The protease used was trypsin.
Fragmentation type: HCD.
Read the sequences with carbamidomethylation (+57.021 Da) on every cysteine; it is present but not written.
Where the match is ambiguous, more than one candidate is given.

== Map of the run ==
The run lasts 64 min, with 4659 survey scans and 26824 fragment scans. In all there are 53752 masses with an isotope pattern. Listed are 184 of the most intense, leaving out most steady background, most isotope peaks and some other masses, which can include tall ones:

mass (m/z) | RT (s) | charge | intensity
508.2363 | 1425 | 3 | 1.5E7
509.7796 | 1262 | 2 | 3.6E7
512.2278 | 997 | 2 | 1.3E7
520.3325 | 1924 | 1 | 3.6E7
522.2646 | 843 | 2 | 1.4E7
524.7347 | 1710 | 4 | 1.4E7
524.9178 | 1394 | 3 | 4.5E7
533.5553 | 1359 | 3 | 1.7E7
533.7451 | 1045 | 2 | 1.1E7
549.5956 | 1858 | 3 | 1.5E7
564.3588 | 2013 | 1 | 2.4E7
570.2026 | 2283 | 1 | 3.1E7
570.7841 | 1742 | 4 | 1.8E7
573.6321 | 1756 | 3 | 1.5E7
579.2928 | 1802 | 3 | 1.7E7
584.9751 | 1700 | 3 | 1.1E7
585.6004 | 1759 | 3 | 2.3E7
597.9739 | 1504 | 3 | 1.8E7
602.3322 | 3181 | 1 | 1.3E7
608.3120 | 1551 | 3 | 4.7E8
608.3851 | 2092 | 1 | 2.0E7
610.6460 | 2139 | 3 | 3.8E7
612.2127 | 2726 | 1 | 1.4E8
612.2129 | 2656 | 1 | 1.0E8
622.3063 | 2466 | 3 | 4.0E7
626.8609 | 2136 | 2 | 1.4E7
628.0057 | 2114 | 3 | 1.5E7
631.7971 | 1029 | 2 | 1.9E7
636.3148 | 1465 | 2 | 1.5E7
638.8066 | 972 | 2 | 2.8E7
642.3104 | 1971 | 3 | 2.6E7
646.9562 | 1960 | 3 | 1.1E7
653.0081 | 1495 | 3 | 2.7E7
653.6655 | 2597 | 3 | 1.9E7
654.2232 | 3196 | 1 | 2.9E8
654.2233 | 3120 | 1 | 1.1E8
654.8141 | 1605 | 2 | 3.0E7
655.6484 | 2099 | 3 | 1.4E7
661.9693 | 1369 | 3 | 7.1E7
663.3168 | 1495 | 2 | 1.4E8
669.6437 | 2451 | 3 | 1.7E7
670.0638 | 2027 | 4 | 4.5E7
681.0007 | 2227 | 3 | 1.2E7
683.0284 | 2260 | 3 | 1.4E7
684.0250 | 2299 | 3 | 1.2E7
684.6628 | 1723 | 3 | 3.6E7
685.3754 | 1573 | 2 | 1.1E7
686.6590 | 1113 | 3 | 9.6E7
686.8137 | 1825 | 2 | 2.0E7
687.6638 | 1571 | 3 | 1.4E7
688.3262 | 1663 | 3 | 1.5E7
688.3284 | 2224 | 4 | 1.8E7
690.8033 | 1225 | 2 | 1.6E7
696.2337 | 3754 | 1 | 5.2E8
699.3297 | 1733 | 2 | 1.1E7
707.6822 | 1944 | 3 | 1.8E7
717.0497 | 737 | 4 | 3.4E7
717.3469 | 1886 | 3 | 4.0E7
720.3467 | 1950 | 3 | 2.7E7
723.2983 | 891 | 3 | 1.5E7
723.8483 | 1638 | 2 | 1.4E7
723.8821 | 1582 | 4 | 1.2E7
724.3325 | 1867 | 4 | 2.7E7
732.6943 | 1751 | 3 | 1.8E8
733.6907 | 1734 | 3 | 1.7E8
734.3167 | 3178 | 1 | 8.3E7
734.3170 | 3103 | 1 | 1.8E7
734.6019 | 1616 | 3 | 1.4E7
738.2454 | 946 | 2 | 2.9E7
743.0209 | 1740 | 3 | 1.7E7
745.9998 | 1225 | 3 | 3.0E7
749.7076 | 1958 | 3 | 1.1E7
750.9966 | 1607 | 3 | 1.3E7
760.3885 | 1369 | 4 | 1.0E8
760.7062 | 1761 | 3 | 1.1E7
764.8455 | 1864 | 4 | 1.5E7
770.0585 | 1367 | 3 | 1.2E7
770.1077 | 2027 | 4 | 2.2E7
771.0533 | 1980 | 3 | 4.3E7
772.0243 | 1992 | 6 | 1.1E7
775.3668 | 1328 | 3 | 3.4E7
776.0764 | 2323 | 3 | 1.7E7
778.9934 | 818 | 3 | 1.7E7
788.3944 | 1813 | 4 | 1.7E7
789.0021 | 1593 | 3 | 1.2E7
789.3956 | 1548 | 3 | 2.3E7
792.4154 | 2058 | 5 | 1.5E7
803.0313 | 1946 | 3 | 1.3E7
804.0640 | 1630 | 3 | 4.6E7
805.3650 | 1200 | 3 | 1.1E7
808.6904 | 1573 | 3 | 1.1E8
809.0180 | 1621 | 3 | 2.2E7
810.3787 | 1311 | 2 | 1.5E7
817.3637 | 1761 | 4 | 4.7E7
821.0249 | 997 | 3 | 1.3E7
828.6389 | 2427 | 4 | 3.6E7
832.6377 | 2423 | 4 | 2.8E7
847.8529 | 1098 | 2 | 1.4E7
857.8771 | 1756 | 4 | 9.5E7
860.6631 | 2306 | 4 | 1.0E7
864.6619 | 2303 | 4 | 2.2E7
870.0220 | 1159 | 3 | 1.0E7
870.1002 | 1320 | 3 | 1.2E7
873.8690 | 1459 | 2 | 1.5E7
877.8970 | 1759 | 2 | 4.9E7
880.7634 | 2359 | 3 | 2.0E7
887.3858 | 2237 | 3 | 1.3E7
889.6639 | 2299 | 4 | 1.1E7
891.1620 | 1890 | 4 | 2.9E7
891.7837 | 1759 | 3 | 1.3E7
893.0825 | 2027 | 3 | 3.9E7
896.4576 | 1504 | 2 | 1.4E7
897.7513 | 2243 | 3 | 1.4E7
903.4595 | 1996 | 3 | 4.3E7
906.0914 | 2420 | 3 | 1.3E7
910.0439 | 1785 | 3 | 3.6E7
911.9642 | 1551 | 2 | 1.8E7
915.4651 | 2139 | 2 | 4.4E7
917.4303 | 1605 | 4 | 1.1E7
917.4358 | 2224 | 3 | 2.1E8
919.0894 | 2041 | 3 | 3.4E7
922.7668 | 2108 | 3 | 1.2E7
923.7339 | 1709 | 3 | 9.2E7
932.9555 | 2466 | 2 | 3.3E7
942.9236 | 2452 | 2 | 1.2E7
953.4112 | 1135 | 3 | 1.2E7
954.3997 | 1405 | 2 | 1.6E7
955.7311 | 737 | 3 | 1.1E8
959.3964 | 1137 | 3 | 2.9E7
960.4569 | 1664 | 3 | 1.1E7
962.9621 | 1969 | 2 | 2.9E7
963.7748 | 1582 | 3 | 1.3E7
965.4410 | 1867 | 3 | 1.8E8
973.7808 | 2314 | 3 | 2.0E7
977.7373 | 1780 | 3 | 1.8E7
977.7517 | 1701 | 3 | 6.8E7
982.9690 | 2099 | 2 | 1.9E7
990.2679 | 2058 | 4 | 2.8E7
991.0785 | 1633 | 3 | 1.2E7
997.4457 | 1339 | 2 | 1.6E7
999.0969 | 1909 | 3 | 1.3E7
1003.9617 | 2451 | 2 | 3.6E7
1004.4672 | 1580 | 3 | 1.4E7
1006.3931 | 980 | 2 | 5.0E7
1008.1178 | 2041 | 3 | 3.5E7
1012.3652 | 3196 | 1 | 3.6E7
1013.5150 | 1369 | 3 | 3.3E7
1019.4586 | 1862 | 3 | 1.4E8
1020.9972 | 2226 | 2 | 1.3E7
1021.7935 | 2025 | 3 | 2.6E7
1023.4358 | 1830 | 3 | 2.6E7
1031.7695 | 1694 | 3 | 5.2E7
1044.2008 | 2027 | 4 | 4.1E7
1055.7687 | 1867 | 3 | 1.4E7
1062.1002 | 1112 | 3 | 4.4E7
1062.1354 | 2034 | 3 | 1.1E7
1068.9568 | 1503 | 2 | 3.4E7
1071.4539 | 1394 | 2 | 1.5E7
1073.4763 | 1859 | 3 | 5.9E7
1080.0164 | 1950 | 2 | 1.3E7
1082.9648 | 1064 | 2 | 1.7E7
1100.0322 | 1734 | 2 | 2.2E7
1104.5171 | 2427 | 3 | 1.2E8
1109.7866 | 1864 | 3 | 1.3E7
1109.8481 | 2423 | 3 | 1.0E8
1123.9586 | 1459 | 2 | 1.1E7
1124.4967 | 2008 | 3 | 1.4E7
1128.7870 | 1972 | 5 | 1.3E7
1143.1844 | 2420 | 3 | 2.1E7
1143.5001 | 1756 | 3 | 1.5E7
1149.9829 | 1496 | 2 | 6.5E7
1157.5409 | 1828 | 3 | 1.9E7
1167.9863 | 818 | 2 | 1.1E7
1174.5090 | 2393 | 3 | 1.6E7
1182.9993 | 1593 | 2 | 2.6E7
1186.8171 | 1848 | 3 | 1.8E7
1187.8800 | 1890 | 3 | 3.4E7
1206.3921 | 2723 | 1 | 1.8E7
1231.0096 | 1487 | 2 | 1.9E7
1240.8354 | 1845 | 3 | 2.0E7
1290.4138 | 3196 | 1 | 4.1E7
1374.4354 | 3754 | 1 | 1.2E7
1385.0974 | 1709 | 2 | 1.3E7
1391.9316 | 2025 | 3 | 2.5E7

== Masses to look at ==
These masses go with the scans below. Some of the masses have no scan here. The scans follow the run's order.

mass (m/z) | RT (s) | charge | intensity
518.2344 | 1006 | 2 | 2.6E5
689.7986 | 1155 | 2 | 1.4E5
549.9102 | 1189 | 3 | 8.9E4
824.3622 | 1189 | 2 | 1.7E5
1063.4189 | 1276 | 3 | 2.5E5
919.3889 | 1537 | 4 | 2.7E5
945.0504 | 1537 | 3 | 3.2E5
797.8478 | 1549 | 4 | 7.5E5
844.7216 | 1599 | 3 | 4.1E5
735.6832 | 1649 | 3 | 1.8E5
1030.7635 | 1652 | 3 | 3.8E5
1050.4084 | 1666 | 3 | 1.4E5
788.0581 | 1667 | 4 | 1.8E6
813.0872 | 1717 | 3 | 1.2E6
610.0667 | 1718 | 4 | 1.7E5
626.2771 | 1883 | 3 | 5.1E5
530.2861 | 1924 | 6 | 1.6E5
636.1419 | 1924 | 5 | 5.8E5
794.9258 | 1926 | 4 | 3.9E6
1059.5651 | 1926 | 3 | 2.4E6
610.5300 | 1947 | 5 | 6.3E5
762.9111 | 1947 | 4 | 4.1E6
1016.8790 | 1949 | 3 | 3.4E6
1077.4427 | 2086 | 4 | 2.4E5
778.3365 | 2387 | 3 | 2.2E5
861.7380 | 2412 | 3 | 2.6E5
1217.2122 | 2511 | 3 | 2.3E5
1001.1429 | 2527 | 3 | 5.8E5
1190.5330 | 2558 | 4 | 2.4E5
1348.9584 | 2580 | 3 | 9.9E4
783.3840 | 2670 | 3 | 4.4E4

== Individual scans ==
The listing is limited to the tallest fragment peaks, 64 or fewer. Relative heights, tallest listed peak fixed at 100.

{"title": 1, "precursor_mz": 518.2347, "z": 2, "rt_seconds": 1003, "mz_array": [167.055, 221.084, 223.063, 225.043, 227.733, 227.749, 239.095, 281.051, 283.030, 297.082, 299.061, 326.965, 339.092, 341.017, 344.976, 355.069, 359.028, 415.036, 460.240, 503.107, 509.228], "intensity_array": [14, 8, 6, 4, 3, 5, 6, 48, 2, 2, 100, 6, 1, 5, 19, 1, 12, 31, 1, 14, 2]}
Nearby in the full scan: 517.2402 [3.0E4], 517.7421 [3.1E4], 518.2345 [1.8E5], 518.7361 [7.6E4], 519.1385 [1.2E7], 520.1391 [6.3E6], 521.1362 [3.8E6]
Best match: none found

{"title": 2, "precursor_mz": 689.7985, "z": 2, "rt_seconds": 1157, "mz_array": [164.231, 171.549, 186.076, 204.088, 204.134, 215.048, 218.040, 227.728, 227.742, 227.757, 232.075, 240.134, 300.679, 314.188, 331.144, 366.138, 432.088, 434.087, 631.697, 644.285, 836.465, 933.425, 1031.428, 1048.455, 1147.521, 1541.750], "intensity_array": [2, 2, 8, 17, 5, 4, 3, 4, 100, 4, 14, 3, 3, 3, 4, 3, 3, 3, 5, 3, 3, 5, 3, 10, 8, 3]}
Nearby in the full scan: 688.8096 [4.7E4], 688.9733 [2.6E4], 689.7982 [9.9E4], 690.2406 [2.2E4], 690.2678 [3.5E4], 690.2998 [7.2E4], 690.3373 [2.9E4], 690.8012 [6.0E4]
Best match: ACVDSNENGDLGK
Match confidence: fairly high, 90%
Fragment ions: {"y2+": 204.134, "b2+": 232.075, "b3+": 331.144, "y9+": 933.425, "y10-NH3+": 1031.428, "y10+": 1048.455, "y11+": 1147.521}

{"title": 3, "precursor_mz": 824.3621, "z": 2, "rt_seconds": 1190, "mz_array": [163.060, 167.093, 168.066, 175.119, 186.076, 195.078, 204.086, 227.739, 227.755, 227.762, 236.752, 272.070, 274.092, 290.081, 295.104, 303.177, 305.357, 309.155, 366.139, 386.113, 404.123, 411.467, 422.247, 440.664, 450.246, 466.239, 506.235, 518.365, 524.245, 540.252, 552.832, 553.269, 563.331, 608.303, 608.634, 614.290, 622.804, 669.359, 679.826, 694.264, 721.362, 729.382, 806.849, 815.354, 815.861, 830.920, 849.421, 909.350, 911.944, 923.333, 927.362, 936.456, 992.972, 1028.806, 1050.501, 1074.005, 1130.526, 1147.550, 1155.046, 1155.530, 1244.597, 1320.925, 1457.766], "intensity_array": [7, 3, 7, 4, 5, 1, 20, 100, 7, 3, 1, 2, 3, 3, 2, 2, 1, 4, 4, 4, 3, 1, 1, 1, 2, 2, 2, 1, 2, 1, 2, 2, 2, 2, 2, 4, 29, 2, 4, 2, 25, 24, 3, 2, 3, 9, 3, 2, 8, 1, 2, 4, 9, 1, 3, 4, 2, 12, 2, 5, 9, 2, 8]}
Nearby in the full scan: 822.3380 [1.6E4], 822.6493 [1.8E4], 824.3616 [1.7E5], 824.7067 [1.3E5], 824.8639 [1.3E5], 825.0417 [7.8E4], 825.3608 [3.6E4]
Best match: ECNPPNSQPASYQR
Match confidence: high, 99%
Fragment ions: {"y1+": 175.119, "b2-H2O+": 272.070, "b2+": 290.081, "y2+": 303.177, "int(NPP)": 309.155, "b3-H2O+": 386.113, "b3+": 404.123, "y3+": 466.239, "int(PPNSQ)": 524.245, "y4+": 553.269, "y11-NH3++": 614.290, "y11++": 622.804, "y12++": 679.826, "b6-H2O+": 694.264, "y6+": 721.362, "precursor-H2O++": 815.354, "precursor-H2O++ iso1": 815.861, "y7+": 849.421, "b8-H2O+": 909.350, "b8+": 927.362, "y8+": 936.456, "y9+": 1050.501, "y10-NH3+": 1130.526, "y10+": 1147.550, "y11+": 1244.597}

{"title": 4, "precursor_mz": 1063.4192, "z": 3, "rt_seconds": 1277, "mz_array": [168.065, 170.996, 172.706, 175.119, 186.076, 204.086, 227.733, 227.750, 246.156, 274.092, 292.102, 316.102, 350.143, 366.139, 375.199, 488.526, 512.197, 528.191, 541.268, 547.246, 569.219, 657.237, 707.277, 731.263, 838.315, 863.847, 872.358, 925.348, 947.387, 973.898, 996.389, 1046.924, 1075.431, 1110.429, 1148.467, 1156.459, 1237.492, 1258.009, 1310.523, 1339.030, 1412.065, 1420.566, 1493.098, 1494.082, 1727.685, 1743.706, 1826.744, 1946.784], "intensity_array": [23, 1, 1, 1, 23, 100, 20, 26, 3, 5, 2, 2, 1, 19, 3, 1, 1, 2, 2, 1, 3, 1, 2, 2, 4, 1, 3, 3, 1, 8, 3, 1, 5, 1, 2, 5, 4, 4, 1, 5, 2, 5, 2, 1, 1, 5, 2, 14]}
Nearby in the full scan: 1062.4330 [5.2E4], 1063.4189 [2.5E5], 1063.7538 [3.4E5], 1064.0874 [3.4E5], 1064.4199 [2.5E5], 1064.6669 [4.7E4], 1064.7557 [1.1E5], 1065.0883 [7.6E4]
Best match: LTSCATNASMCGDEAR with an N-glycan of about 1445 Da, composition not settled
Match confidence: fairly high, 90%
Fragment ions: {"ox HexNAc-2H2O": 168.065, "y1+": 175.119, "ox HexNAc-H2O": 186.076, "ox HexNAc": 204.086, "y2+": 246.156, "ox HexHexNAc": 366.139, "y3+": 375.199, "ox HexHexNAcFuc": 512.197, "ox Hex2HexNAc": 528.191, "y5+": 547.246, "y6+": 707.277, "y7+": 838.315, "Y0++": 872.358, "y8+": 925.348, "Y1++": 973.898, "y9+": 996.389, "Y1+Fuc++": 1046.924, "Y2++": 1075.431, "y10+": 1110.429, "Y2+Fuc++": 1148.467, "Y3++": 1156.459, "Y4++": 1237.492, "Y0+": 1743.706, "Y1+": 1946.784}

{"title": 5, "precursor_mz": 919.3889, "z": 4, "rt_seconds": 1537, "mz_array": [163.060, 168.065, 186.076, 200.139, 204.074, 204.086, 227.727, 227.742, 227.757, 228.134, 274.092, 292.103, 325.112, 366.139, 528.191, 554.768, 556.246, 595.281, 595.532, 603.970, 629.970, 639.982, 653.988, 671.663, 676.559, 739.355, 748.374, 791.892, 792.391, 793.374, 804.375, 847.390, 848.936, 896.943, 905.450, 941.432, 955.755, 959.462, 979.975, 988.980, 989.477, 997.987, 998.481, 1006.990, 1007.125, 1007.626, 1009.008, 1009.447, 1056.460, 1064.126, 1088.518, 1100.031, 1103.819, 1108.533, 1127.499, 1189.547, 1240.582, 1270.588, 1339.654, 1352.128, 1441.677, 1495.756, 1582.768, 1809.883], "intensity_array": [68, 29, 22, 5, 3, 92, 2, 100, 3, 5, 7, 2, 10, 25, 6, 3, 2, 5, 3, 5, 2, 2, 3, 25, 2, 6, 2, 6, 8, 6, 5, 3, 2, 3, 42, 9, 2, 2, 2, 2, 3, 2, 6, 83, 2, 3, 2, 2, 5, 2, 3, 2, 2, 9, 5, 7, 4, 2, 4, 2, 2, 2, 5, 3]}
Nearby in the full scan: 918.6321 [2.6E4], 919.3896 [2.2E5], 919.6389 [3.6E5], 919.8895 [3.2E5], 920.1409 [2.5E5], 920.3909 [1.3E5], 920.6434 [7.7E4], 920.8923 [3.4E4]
Best match: NISGVVLADHSGSFHNR with an N-glycan of about 1865 Da, composition not settled
Match confidence: fairly high, 90%
Fragment ions: {"ox HexNAc-2H2O": 168.065, "ox HexNAc-H2O": 186.076, "a2+": 200.139, "ox HexNAc": 204.086, "b2+": 228.134, "ox HexHexNAc": 366.139, "ox Hex2HexNAc": 528.191, "Y2++++": 554.768, "Y3++++": 595.281, "Y3++++ iso1": 595.532, "Y0+++": 603.970, "Y1+++": 671.663, "y14++": 748.374, "y15++": 791.892, "y15++ iso1": 792.391, "Y3+++": 793.374, "y7+": 804.375, "Y4+++": 847.390, "Y0++": 905.450, "y8+": 941.432, "Y1++": 1006.990, "y9+": 1056.460, "Y2++": 1108.533, "y10+": 1127.499, "Y3++": 1189.547, "y11+": 1240.582, "Y4++": 1270.588, "y12+": 1339.654, "y14+": 1495.756, "y15+": 1582.768, "Y0+": 1809.883}

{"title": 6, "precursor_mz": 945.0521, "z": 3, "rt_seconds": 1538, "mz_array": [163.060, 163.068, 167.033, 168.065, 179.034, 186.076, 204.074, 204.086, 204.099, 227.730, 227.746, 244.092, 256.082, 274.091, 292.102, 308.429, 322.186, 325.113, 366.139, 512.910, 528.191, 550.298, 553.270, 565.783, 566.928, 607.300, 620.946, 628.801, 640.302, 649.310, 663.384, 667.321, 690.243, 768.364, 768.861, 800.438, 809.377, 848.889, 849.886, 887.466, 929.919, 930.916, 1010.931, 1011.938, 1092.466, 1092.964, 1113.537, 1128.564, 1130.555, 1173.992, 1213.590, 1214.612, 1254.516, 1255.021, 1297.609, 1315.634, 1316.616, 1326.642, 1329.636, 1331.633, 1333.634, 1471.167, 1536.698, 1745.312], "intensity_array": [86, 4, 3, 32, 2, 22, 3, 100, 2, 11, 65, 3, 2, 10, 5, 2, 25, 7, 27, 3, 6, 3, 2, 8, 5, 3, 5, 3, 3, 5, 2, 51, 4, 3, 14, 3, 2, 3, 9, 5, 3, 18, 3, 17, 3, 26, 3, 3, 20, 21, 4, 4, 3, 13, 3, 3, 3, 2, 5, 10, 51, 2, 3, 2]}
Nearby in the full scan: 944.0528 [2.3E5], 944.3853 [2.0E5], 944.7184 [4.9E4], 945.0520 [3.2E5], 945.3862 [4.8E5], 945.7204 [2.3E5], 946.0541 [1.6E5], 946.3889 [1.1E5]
Best match: NESHLIDFR carrying about 1703 Da of N-glycan of unsettled composition
Match confidence: fairly high, 90%
Fragment ions: {"ox HexNAc-2H2O": 168.065, "ox HexNAc-H2O": 186.076, "ox HexNAc": 204.086, "b2+": 244.092, "y2+": 322.186, "ox HexHexNAc": 366.139, "Y2+++": 512.910, "ox Hex2HexNAc": 528.191, "y4+": 550.298, "Y0++": 565.783, "Y3+++": 566.928, "Y4+++": 620.946, "y5+": 663.384, "Y1++": 667.321, "Y2++": 768.861, "y6+": 800.438, "b7+": 809.377, "Y3++": 849.886, "y7+": 887.466, "Y4++": 930.916, "Y5++": 1011.938, "Y0+": 1130.555, "Y1+": 1333.634}

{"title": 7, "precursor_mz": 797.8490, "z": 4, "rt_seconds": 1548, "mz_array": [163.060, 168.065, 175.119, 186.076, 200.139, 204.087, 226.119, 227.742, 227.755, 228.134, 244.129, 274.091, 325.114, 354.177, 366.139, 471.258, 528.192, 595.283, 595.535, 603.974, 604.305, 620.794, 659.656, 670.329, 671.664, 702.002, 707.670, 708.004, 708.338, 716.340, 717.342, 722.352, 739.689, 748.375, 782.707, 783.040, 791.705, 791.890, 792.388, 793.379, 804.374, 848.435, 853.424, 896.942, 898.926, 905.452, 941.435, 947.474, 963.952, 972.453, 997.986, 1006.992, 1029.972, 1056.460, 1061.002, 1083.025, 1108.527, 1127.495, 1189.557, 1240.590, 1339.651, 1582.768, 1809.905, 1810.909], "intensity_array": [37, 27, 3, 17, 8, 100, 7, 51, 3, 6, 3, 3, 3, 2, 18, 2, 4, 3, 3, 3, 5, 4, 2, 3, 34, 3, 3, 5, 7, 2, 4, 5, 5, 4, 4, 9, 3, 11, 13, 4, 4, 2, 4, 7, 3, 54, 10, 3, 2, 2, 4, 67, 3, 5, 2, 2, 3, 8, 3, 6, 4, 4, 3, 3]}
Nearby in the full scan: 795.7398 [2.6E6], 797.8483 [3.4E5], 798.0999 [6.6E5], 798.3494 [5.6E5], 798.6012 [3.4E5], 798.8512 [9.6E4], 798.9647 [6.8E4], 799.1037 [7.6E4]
Best match: N[+1378.4757]ISGVVLADHSGSFHNR
Match confidence: fairly high, 90%
Fragment ions: {"ox HexNAc-2H2O": 168.065, "y1+": 175.119, "ox HexNAc-H2O": 186.076, "a2+": 200.139, "ox HexNAc": 204.087, "int(SGV-H2O)": 226.119, "b2+": 228.134, "int(SGV)": 244.129, "b4-H2O+": 354.177, "ox HexHexNAc": 366.139, "b5+": 471.258, "ox Hex2HexNAc": 528.192, "Y3++++": 595.283, "Y3++++ iso1": 595.535, "Y0+++": 603.974, "Y0+++ iso1": 604.305, "y11++": 620.794, "y12++": 670.329, "Y1+++": 671.664, "y6+": 717.342, "y14++": 748.375, "y15++": 791.890, "y15++ iso1": 792.388, "Y3+++": 793.379, "y7+": 804.374, "y16++": 848.435, "Y0++": 905.452, "y8+": 941.435, "Y1++": 1006.992, "y9+": 1056.460, "Y2++": 1108.527, "y10+": 1127.495, "Y3++": 1189.557, "y11+": 1240.590, "y12+": 1339.651, "y15+": 1582.768, "Y0+": 1809.905, "Y0+ iso1": 1810.909}

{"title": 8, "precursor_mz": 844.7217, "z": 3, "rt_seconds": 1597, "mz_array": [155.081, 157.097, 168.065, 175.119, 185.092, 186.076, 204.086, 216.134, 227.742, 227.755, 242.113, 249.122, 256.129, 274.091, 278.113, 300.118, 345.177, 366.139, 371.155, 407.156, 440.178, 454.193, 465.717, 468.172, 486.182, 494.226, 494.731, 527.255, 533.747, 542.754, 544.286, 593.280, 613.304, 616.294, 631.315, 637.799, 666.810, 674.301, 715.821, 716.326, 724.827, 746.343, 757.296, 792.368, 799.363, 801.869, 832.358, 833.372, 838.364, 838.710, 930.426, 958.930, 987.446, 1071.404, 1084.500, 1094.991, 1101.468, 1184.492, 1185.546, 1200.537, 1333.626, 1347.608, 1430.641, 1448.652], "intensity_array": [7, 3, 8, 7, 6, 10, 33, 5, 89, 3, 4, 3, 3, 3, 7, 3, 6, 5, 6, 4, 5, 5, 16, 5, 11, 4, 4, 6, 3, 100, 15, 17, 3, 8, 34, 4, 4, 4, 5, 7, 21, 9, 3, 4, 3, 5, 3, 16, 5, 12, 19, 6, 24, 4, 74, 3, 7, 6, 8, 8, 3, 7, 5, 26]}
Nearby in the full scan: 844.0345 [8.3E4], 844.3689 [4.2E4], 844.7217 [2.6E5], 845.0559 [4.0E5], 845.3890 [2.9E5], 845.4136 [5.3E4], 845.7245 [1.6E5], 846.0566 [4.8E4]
Best match: SKEPSSPGTDDVFTPGPSDSPGSQR
Match confidence: high, 99%
Fragment ions: {"int(PG)": 155.081, "int(PS-CO)": 157.097, "y1+": 175.119, "int(PS)": 185.092, "b2+": 216.134, "int(SPG)": 242.113, "int(FT)": 249.122, "b5-H2O++": 256.129, "int(PSD)": 300.118, "b3+": 345.177, "int(PGTD)": 371.155, "int(PGPSD)": 454.193, "y9++": 465.717, "int(PGTDD)": 486.182, "y10++": 494.226, "y10++ iso1": 494.731, "y5-NH3+": 527.255, "y11-H2O++": 533.747, "y11++": 542.754, "y5+": 544.286, "y12++": 593.280, "y6-H2O+": 613.304, "b6+": 616.294, "y6+": 631.315, "y13++": 666.810, "b13++": 674.301, "b14-H2O++": 715.821, "b14-H2O++ iso1": 716.326, "b14++": 724.827, "y7+": 746.343, "b16++": 801.869, "y8+": 833.372, "precursor-H2O+++": 838.710, "y9+": 930.426, "y19++": 958.930, "y10+": 987.446, "y11+": 1084.500, "b11+": 1101.468, "y12+": 1185.546, "b12+": 1200.537, "b13+": 1347.608, "b14-H2O+": 1430.641, "b14+": 1448.652}

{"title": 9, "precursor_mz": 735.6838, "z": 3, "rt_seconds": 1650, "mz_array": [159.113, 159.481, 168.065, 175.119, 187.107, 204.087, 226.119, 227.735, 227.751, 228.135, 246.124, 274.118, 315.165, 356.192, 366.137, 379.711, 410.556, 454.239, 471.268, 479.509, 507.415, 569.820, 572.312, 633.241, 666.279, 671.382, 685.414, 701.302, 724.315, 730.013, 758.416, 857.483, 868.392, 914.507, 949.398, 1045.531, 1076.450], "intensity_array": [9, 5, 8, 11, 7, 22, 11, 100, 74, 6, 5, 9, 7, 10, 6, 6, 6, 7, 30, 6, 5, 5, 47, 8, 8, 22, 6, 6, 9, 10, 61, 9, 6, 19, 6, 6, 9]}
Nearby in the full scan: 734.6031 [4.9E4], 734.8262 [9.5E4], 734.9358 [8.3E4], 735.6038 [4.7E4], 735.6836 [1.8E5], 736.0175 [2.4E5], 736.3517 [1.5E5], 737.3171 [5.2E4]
Best match: LNQPDCGYGAGGTGVSVTPAQR
Match confidence: fairly high, 90%
Fragment ions: {"int(VS-CO)": 159.113, "y1+": 175.119, "int(VS)": 187.107, "int(QP)": 226.119, "b2+": 228.135, "int(GTGV)": 315.165, "b3+": 356.192, "y7++": 379.711, "y4-NH3+": 454.239, "y4+": 471.268, "y5+": 572.312, "y6+": 671.382, "precursor-NH3+++": 730.013, "y7+": 758.416, "y8+": 857.483, "y18-NH3++": 868.392, "y9+": 914.507, "b10+": 1076.450}

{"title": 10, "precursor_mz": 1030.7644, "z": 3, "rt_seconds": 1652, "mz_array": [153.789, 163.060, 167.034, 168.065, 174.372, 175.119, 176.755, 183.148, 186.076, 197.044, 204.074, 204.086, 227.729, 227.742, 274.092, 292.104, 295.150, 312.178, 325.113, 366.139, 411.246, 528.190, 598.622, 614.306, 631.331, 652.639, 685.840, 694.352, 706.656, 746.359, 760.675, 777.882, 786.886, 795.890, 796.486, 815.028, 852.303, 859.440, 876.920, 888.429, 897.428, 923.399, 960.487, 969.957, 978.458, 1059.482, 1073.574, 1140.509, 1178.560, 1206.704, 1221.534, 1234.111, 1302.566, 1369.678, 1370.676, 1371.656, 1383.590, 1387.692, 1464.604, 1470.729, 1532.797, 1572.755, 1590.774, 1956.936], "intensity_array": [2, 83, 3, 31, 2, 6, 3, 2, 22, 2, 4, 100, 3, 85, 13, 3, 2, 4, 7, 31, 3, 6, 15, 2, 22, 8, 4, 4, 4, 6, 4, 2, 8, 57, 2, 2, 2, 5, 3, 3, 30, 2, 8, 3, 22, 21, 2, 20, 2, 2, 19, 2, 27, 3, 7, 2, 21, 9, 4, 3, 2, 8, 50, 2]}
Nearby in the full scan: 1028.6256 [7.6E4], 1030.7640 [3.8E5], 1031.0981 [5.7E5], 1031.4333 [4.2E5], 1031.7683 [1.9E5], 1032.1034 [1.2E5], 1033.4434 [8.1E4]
Best match: EANLTLDGYVHR carrying about 1703 Da of N-glycan of unsettled composition
Match confidence: fairly high, 90%
Fragment ions: {"ox HexNAc-2H2O": 168.065, "y1+": 175.119, "ox HexNAc-H2O": 186.076, "ox HexNAc": 204.086, "y2-NH3+": 295.150, "y2+": 312.178, "ox HexHexNAc": 366.139, "y3+": 411.246, "ox Hex2HexNAc": 528.190, "Y2+++": 598.622, "y5-NH3+": 614.306, "y5+": 631.331, "Y3+++": 652.639, "Y0++": 694.352, "Y4+++": 706.656, "y6+": 746.359, "Y5+++": 760.675, "Y1++": 795.890, "y7+": 859.440, "Y2++": 897.428, "y8+": 960.487, "Y3++": 978.458, "y9+": 1073.574, "Y5++": 1140.509, "Y0+": 1387.692, "Y1+": 1590.774}

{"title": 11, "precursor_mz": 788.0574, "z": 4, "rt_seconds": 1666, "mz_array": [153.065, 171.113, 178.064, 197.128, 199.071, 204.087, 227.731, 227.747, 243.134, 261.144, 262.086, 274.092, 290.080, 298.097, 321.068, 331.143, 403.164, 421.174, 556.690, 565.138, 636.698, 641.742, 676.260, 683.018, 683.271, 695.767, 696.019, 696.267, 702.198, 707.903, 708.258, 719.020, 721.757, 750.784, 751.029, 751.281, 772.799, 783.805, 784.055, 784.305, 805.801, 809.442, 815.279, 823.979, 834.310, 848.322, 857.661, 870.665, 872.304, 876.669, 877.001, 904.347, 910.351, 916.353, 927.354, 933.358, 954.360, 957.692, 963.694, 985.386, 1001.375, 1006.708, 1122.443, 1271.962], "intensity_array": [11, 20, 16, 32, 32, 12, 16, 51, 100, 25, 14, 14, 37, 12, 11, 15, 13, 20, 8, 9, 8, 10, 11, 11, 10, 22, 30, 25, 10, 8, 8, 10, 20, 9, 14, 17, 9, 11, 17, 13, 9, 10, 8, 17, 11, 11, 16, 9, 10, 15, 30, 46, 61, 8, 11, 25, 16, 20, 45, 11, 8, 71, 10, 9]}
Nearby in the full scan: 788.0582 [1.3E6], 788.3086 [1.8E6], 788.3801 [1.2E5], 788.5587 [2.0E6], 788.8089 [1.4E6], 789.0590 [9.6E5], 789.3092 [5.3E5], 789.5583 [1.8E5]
Best match: AVCCEDHIHCCPAGFQCHTETGTCEL
Match confidence: high, 99%
Fragment ions: {"b2+": 171.113, "y2-H2O+": 243.134, "y2+": 261.144, "int(TC)": 262.086, "int(CE)": 290.080, "int(HC)": 298.097, "int(CC)": 321.068, "b3+": 331.143, "y3-H2O+": 403.164, "y3+": 421.174, "int(CCED)": 565.138, "b10++": 641.742, "b11++": 721.757, "precursor-NH3++++": 783.805, "precursor-NH3++++ iso1": 784.055, "precursor-NH3++++ iso2": 784.305, "b13++": 805.801, "b20+++": 823.979, "b14++": 834.310, "b21+++": 857.661, "b7+": 872.304, "b22+++": 876.669, "b22+++ iso1": 877.001, "b23+++": 910.351, "b24+++": 963.694, "b8+": 985.386, "b25+++": 1006.708, "b9+": 1122.443}

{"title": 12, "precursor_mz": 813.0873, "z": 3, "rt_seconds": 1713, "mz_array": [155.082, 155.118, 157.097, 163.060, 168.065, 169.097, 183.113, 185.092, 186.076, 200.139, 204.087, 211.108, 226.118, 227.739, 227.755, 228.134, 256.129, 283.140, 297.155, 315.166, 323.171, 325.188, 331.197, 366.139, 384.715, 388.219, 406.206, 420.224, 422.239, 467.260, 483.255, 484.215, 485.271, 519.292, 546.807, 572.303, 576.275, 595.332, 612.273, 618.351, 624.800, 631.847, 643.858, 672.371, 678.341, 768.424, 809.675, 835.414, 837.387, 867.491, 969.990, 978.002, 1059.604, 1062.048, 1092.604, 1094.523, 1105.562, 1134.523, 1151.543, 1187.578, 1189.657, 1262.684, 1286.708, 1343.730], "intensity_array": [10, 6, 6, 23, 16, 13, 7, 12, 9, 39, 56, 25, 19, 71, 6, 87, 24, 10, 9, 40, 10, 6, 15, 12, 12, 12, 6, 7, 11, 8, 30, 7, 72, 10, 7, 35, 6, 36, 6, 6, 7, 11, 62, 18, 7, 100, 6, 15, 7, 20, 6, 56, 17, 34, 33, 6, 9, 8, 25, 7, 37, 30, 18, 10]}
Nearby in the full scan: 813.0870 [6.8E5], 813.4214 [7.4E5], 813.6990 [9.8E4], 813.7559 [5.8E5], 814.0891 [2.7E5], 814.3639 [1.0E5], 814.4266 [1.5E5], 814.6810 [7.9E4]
Best match: NLSPAPANSNQGPPPQVPVSPGPSK
Match confidence: high, 99%
Fragment ions: {"int(GP)": 155.082, "y3-H2O++": 157.097, "int(PA)": 169.097, "int(SP)": 185.092, "a2+": 200.139, "b2-NH3+": 211.108, "int(PQ)": 226.118, "b2+": 228.134, "int(SPA)": 256.129, "int(PAN)": 283.140, "b3-H2O+": 297.155, "b3+": 315.166, "int(PPQ)": 323.171, "int(PQV)": 325.188, "y3+": 331.197, "y8++": 384.715, "y4+": 388.219, "int(PPPQ)": 420.224, "int(PPQV)": 422.239, "y5-H2O+": 467.260, "b5+": 483.255, "int(PANSN)": 484.215, "y5+": 485.271, "int(PPPQV)": 519.292, "y11++": 546.807, "y6+": 572.303, "y12++": 595.332, "int(PANSNQ)": 612.273, "y13++": 643.858, "y14++": 672.371, "y8+": 768.424, "y9+": 867.491, "y20++": 978.002, "y22++": 1062.048, "y11+": 1092.604, "b11+": 1094.523, "y23++": 1105.562, "b12-NH3+": 1134.523, "b12+": 1151.543, "y12+": 1189.657, "y13+": 1286.708, "y14+": 1343.730}

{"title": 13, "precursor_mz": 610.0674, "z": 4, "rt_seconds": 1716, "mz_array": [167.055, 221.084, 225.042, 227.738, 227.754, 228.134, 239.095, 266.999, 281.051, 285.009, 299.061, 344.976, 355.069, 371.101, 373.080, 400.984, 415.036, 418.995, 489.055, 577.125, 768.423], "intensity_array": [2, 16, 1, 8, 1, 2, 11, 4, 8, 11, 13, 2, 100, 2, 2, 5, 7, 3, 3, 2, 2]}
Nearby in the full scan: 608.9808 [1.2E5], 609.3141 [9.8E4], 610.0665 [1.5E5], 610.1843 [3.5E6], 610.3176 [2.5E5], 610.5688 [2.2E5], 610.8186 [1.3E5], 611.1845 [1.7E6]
Best match: NLSPAPANSNQGPPPQVPVSPGPSK
Match confidence: low, 60%
Fragment ions: {"b2+": 228.134, "y8+": 768.423}

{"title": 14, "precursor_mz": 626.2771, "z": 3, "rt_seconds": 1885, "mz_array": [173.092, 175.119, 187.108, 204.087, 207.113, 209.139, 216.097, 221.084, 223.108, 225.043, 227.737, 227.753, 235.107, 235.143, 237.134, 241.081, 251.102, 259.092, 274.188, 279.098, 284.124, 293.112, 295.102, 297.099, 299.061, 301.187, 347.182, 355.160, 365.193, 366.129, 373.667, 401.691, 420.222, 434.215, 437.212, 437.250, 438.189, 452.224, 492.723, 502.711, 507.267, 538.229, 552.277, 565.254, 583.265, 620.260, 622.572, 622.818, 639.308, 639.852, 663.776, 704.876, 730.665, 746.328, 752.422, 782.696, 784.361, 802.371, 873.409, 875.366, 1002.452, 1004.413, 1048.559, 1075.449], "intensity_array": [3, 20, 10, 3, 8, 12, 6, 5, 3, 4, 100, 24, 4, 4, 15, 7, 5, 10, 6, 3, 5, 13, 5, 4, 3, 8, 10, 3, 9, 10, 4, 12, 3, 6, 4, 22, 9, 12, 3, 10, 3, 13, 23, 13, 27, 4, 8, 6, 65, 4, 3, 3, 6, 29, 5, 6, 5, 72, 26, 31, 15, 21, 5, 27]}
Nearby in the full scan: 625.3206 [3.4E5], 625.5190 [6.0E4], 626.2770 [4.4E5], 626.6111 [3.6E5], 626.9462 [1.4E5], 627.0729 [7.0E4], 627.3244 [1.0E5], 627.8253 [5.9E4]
Best match: HVQSMYEEAYSDYVR
Match confidence: high, 99%
Fragment ions: {"y1+": 175.119, "int(AY-CO)": 207.113, "a2+": 209.139, "int(QS)": 216.097, "int(YS-CO)": 223.108, "int(AY)": 235.107, "b2+": 237.134, "int(EE-H2O)": 241.081, "int(YS)": 251.102, "int(EE)": 259.092, "y2+": 274.188, "int(DY)": 279.098, "int(YE)": 293.112, "b3-H2O+": 347.182, "b3+": 365.193, "int(YSD)": 366.129, "b6++": 373.667, "y6++": 401.691, "y3-NH3+": 420.222, "b4-H2O+": 434.215, "y7++": 437.212, "y3+": 437.250, "b7++": 438.189, "b4+": 452.224, "y8-H2O++": 492.723, "b8++": 502.711, "b9++": 538.229, "y4+": 552.277, "b5-H2O+": 565.254, "b5+": 583.265, "y5+": 639.308, "b6+": 746.328, "y6-H2O+": 784.361, "y6+": 802.371, "y7+": 873.409, "b7+": 875.366, "y8+": 1002.452, "b8+": 1004.413, "b9+": 1075.449}

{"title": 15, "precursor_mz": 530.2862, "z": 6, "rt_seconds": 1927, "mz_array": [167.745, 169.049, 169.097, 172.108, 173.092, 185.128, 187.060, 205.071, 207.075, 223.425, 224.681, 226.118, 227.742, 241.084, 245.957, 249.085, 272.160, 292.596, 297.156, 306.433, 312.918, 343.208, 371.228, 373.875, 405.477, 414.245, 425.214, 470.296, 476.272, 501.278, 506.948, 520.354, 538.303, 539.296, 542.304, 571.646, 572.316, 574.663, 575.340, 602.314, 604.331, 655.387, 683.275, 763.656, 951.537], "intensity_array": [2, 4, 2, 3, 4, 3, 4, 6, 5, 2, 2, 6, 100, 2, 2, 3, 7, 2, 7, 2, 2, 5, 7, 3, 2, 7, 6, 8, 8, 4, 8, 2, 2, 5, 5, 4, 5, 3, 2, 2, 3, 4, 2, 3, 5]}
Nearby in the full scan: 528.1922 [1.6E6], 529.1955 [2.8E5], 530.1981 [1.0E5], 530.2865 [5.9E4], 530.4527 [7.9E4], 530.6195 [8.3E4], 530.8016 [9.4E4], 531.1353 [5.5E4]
Best match: TAVVVPQPQAQPATAPQAAAAQEPAQIQAPAR
Match confidence: fairly high, 90%
Fragment ions: {"y3++": 172.108, "b2+": 173.092, "b3+": 272.160, "int(PQA)": 297.156, "y3+": 343.208, "b4+": 371.228, "y4+": 414.245, "int(QPQA)": 425.214, "b5+": 470.296, "y9++": 476.272, "y5+": 542.304, "y6+": 655.387, "y9+": 951.537}

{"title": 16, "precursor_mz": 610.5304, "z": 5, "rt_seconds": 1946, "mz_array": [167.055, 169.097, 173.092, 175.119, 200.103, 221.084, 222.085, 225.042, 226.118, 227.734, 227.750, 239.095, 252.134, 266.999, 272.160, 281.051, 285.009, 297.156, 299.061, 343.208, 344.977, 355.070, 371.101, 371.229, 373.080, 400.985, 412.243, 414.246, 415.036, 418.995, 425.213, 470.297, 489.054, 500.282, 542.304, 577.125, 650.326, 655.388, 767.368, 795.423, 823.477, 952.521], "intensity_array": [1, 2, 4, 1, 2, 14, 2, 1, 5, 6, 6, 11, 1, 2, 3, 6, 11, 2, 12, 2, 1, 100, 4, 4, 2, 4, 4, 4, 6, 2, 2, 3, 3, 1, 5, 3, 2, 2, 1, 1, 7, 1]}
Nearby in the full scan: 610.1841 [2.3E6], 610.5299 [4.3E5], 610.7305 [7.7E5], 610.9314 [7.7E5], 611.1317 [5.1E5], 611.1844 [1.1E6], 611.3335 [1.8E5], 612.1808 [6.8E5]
Best match: TAVVVPQPQAQPATAPQAAAAQEPAIQAPAR
Match confidence: fairly high, 90%
Fragment ions: {"b2+": 173.092, "y1+": 175.119, "b3+": 272.160, "y3+": 343.208, "b4+": 371.229, "y8++": 412.243, "y4+": 414.246, "b5+": 470.297, "y5+": 542.304, "y6+": 655.388, "y16++": 795.423, "y8+": 823.477, "y9+": 952.521}

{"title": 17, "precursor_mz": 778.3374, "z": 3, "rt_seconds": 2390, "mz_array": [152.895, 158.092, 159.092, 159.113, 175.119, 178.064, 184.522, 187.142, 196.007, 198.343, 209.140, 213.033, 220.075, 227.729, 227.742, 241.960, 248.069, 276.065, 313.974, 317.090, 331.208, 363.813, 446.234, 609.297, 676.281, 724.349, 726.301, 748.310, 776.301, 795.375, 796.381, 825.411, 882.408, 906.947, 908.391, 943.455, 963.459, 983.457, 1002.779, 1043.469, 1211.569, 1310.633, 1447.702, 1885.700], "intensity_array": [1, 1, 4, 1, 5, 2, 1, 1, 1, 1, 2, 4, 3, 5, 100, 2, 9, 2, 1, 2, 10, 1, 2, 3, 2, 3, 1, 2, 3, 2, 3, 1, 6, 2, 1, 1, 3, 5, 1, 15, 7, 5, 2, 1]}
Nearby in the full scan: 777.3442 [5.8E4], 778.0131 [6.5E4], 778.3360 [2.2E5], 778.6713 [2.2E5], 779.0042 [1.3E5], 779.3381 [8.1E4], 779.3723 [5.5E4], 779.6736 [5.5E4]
Best match: SCCDYSLHVDITSWYDGVR
Match confidence: high, 99%
Fragment ions: {"y1-NH3+": 158.092, "immonium W": 159.092, "y1+": 175.119, "a2+": 220.075, "b2+": 248.069, "y3+": 331.208, "y4+": 446.234, "y5+": 609.297, "y12++": 724.349, "b12++": 726.301, "y6+": 795.375, "y7+": 882.408, "y16++": 963.459, "y8+": 983.457, "y17++": 1043.469, "y10+": 1211.569, "y11+": 1310.633, "y12+": 1447.702}

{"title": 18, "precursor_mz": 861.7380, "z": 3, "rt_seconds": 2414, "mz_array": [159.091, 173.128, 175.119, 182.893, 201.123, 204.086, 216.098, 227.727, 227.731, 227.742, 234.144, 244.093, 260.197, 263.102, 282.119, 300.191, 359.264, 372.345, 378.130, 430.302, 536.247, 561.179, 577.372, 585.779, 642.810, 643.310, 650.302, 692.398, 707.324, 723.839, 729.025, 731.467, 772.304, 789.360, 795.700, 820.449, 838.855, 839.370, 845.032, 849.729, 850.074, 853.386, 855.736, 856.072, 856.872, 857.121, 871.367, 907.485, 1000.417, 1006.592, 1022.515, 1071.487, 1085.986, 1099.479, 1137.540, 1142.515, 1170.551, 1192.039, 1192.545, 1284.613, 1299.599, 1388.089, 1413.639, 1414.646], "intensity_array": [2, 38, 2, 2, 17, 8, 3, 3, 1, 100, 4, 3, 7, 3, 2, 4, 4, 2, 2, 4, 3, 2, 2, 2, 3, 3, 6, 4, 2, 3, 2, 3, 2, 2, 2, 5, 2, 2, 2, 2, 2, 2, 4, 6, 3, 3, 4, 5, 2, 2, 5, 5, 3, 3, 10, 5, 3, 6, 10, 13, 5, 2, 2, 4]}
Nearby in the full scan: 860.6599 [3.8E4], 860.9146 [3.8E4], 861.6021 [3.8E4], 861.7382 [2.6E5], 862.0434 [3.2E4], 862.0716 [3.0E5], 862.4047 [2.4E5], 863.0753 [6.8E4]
Best match: SIVNN[+0.9840]GHSFNVEFDDSQDFAVLK
Match confidence: medium, 70%
Alternatives: SIVN[+0.9840]NGHSFNVEFDDSQDFAVLK (very low, 15%); SIVNNGHSFN[+0.9840]VEFDDSQDFAVLK (very low, 10%)
These differ only in where the modification sits.
Fragment ions, taking the likeliest candidate: {"a2+": 173.128, "b2+": 201.123, "int(SQ)": 216.098, "int(QD)": 244.093, "y2+": 260.197, "int(FD)": 263.102, "int(GHS)": 282.119, "b3+": 300.191, "y3+": 359.264, "int(FDD)": 378.130, "y4+": 430.302, "b10++": 536.247, "y5+": 577.372, "b11++": 585.779, "y11++": 642.810, "y11++ iso1": 643.310, "b12++": 650.302, "y6+": 692.398, "y12++": 707.324, "b13++": 723.839, "y7+": 820.449, "b15++": 838.855, "precursor-H2O+++": 855.736, "precursor-NH3+++": 856.072, "y8+": 907.485, "y9+": 1022.515, "b10+": 1071.487, "y10+": 1137.540, "y20++": 1142.515, "b11+": 1170.551, "y21++": 1192.039, "y21++ iso1": 1192.545, "y11+": 1284.613, "b12+": 1299.599, "y12+": 1413.639}

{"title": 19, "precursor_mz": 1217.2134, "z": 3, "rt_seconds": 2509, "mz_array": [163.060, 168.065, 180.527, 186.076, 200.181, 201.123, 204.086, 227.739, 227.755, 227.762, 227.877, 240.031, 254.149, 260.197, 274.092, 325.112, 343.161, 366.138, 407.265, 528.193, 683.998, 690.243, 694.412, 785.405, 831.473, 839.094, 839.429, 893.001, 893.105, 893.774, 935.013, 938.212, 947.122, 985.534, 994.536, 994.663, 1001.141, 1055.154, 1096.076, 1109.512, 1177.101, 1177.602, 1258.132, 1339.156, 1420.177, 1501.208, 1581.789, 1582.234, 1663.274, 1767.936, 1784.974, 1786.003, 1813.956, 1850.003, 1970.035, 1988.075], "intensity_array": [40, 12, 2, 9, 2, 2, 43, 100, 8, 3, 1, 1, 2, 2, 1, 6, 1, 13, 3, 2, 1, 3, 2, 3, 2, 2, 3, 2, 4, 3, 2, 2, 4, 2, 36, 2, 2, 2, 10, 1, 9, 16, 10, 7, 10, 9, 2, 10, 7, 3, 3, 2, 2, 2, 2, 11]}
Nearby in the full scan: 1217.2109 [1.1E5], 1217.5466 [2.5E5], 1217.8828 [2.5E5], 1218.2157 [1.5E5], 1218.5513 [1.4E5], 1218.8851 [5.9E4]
Best match: LSALDNLLN[+1864.6342]HSSIFLK
Match confidence: fairly high, 90%
Fragment ions: {"ox HexNAc-2H2O": 168.065, "ox HexNAc-H2O": 186.076, "b2+": 201.123, "ox HexNAc": 204.086, "b3-H2O+": 254.149, "y2+": 260.197, "int(LDN)": 343.161, "ox HexHexNAc": 366.138, "y3+": 407.265, "ox Hex2HexNAc": 528.193, "y6+": 694.412, "y7+": 831.473, "Y4+++": 839.094, "Y4+++ iso1": 839.429, "Y0++": 893.001, "Y5+++": 893.105, "Y1++": 994.536, "Y2++": 1096.076, "Y3++": 1177.101, "Y3++ iso1": 1177.602, "Y4++": 1258.132, "Y5++": 1339.156, "Y0+": 1784.974, "Y1+": 1988.075}

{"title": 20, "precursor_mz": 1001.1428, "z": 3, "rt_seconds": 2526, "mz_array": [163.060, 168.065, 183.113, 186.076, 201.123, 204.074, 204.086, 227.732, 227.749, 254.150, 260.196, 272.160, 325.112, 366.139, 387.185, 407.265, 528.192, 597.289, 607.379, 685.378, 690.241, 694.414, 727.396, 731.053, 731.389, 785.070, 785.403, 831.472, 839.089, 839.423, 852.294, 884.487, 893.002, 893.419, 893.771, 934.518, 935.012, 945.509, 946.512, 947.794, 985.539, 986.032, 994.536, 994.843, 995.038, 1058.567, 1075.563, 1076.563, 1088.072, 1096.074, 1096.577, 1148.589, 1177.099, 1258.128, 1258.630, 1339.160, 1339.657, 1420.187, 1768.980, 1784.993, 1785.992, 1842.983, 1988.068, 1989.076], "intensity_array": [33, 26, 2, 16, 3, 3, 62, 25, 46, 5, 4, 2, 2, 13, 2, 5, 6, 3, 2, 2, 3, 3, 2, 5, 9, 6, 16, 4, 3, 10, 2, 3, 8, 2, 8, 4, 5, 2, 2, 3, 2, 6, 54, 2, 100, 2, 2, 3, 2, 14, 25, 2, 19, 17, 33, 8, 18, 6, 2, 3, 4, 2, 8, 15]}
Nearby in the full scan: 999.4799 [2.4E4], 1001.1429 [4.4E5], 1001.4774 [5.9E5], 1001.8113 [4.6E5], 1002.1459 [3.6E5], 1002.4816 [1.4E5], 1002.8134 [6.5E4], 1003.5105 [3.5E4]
Best match: LSALDNLLN[+1216.4229]HSSIFLK
Match confidence: fairly high, 90%
Fragment ions: {"ox HexNAc-2H2O": 168.065, "b2-H2O+": 183.113, "ox HexNAc-H2O": 186.076, "b2+": 201.123, "ox HexNAc": 204.086, "b3-H2O+": 254.150, "y2+": 260.196, "b3+": 272.160, "ox HexHexNAc": 366.139, "int(SALD)": 387.185, "y3+": 407.265, "ox Hex2HexNAc": 528.192, "b6-NH3+": 597.289, "y5+": 607.379, "y6+": 694.414, "b7+": 727.396, "Y2+++": 731.053, "Y2+++ iso1": 731.389, "Y3+++": 785.070, "Y3+++ iso1": 785.403, "y7+": 831.472, "Y4+++": 839.089, "Y0++": 893.002, "y8+": 945.509, "y8+ iso1": 946.512, "Y1++": 994.536, "Y1++ iso1": 995.038, "Y2++": 1096.074, "Y2++ iso1": 1096.577, "Y3++": 1177.099, "Y4++": 1258.128, "Y4++ iso1": 1258.630, "Y5++": 1339.160, "Y5++ iso1": 1339.657, "Y0+": 1784.993, "Y0+ iso1": 1785.992, "Y1+": 1988.068, "Y1+ iso1": 1989.076}

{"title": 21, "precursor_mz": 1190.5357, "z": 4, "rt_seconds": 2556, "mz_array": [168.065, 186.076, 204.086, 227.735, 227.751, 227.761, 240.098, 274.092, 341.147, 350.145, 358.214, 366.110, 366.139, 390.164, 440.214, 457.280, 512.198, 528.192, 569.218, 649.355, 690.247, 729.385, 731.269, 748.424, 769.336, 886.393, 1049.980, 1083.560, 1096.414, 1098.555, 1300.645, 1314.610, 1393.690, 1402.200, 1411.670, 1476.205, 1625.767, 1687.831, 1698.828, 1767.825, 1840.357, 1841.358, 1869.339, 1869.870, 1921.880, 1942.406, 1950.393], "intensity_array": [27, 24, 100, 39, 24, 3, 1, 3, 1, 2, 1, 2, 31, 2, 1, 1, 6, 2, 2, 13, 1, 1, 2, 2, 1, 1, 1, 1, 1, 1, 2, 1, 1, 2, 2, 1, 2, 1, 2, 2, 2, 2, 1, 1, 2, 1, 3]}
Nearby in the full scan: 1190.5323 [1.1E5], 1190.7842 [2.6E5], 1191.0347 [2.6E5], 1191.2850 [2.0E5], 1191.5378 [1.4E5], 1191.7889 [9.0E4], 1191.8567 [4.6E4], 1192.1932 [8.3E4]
Best match: no reliable match

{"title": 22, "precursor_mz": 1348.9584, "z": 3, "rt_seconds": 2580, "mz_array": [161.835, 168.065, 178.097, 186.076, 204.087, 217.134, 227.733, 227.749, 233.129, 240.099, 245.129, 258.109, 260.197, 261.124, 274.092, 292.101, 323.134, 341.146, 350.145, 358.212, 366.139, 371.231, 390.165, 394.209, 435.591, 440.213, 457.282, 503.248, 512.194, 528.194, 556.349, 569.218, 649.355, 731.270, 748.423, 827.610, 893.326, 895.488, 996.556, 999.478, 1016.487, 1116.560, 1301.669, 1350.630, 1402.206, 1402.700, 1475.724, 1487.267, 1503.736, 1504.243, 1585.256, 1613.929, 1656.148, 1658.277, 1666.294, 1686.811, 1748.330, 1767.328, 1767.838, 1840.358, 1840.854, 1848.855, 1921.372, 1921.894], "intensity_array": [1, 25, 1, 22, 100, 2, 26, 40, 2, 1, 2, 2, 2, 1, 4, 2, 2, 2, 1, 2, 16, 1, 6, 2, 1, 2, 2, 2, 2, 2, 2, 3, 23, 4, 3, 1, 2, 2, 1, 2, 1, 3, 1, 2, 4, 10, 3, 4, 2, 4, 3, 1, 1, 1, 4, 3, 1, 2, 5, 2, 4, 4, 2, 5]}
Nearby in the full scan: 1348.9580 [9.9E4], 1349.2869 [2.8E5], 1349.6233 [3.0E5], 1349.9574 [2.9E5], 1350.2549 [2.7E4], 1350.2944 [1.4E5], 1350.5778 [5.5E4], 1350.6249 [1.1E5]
Best match: EQTVSDPFLVVSNTSTFVPYEIK, glycosylated (about 1445 Da of glycan, composition uncertain)
Match confidence: fairly high, 90%
Fragment ions: {"ox HexNAc-2H2O": 168.065, "ox HexNAc-H2O": 186.076, "ox HexNAc": 204.087, "int(PF-CO)": 217.134, "int(PY-CO)": 233.129, "b2-H2O+": 240.099, "int(PF)": 245.129, "b2+": 258.109, "y2+": 260.197, "int(PY)": 261.124, "b3-H2O+": 341.146, "int(PFL)": 358.212, "ox HexHexNAc": 366.139, "y3-H2O+": 371.231, "int(PYE)": 390.165, "b4-H2O+": 440.213, "int(PFLV)": 457.282, "int(PYEI)": 503.248, "ox HexHexNAcFuc": 512.194, "ox Hex2HexNAc": 528.194, "int(PFLVV)": 556.349, "y5+": 649.355, "y6+": 748.423, "y7+": 895.488, "y8+": 996.556, "b9-H2O+": 999.478, "b10+": 1116.560, "Y1++": 1402.206, "Y1++ iso1": 1402.700, "Y2++": 1503.736, "Y2++ iso1": 1504.243}

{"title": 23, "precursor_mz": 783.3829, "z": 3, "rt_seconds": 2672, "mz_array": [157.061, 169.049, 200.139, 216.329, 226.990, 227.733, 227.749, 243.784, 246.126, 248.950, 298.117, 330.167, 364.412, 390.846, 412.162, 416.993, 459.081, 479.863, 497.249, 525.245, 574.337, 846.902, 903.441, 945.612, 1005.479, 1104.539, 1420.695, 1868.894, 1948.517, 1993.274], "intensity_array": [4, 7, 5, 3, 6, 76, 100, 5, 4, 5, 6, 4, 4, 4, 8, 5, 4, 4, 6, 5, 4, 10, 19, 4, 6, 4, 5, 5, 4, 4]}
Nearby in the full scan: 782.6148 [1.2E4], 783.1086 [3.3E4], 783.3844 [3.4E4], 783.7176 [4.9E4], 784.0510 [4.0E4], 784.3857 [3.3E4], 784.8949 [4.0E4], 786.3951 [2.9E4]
Best match: EWNILCITDVVYNHTAANSK
Match confidence: low, 60%
Fragment ions: {"b2-H2O+": 298.117, "b3-H2O+": 412.162, "b4-H2O+": 525.245, "y15++": 846.902, "y16++": 903.441, "y9+": 1005.479, "y10+": 1104.539}

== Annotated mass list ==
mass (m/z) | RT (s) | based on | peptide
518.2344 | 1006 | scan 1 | no label
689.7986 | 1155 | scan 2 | ACVDSNENGDLGK
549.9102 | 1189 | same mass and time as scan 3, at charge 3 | ECNPPNSQPASYQR
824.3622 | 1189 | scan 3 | ECNPPNSQPASYQR
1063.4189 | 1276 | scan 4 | LTSCATNASMCGDEAR with an N-glycan of about 1445 Da, composition not settled
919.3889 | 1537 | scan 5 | NISGVVLADHSGSFHNR with an N-glycan of about 1865 Da, composition not settled
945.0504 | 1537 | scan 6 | NESHLIDFR plus an N-glycan near 1703 Da; its composition is open
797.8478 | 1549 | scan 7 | N[+1378.4757]ISGVVLADHSGSFHNR
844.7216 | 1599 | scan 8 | SKEPSSPGTDDVFTPGPSDSPGSQR
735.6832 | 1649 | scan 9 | LNQPDCGYGAGGTGVSVTPAQR
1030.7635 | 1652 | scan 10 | EANLTLDGYVHR carrying about 1703 Da of N-glycan of unsettled composition
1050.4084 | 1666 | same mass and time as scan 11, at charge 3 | AVCCEDHIHCCPAGFQCHTETGTCEL
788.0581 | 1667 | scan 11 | AVCCEDHIHCCPAGFQCHTETGTCEL
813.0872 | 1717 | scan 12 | NLSPAPANSNQGPPPQVPVSPGPSK
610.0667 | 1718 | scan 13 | NLSPAPANSNQGPPPQVPVSPGPSK (uncertain)
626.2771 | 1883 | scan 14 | HVQSMYEEAYSDYVR
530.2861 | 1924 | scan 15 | TAVVVPQPQAQPATAPQAAAAQEPAQIQAPAR
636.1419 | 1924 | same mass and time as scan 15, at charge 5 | TAVVVPQPQAQPATAPQAAAAQEPAQIQAPAR
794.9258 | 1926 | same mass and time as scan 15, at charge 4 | TAVVVPQPQAQPATAPQAAAAQEPAQIQAPAR
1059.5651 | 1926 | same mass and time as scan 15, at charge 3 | TAVVVPQPQAQPATAPQAAAAQEPAQIQAPAR
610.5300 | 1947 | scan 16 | TAVVVPQPQAQPATAPQAAAAQEPAIQAPAR
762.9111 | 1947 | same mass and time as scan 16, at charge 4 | TAVVVPQPQAQPATAPQAAAAQEPAIQAPAR
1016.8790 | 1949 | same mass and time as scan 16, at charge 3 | TAVVVPQPQAQPATAPQAAAAQEPAIQAPAR
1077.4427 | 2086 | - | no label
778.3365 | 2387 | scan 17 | SCCDYSLHVDITSWYDGVR
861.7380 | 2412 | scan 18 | SIVNN[+0.9840]GHSFNVEFDDSQDFAVLK (site uncertain)
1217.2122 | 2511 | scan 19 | LSALDNLLN[+1864.6342]HSSIFLK
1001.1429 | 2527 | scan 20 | LSALDNLLN[+1216.4229]HSSIFLK
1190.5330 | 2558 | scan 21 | no label
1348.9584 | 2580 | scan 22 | EQTVSDPFLVVSNTSTFVPYEIK carrying about 1445 Da of N-glycan of unsettled composition
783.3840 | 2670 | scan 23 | EWNILCITDVVYNHTAANSK (uncertain)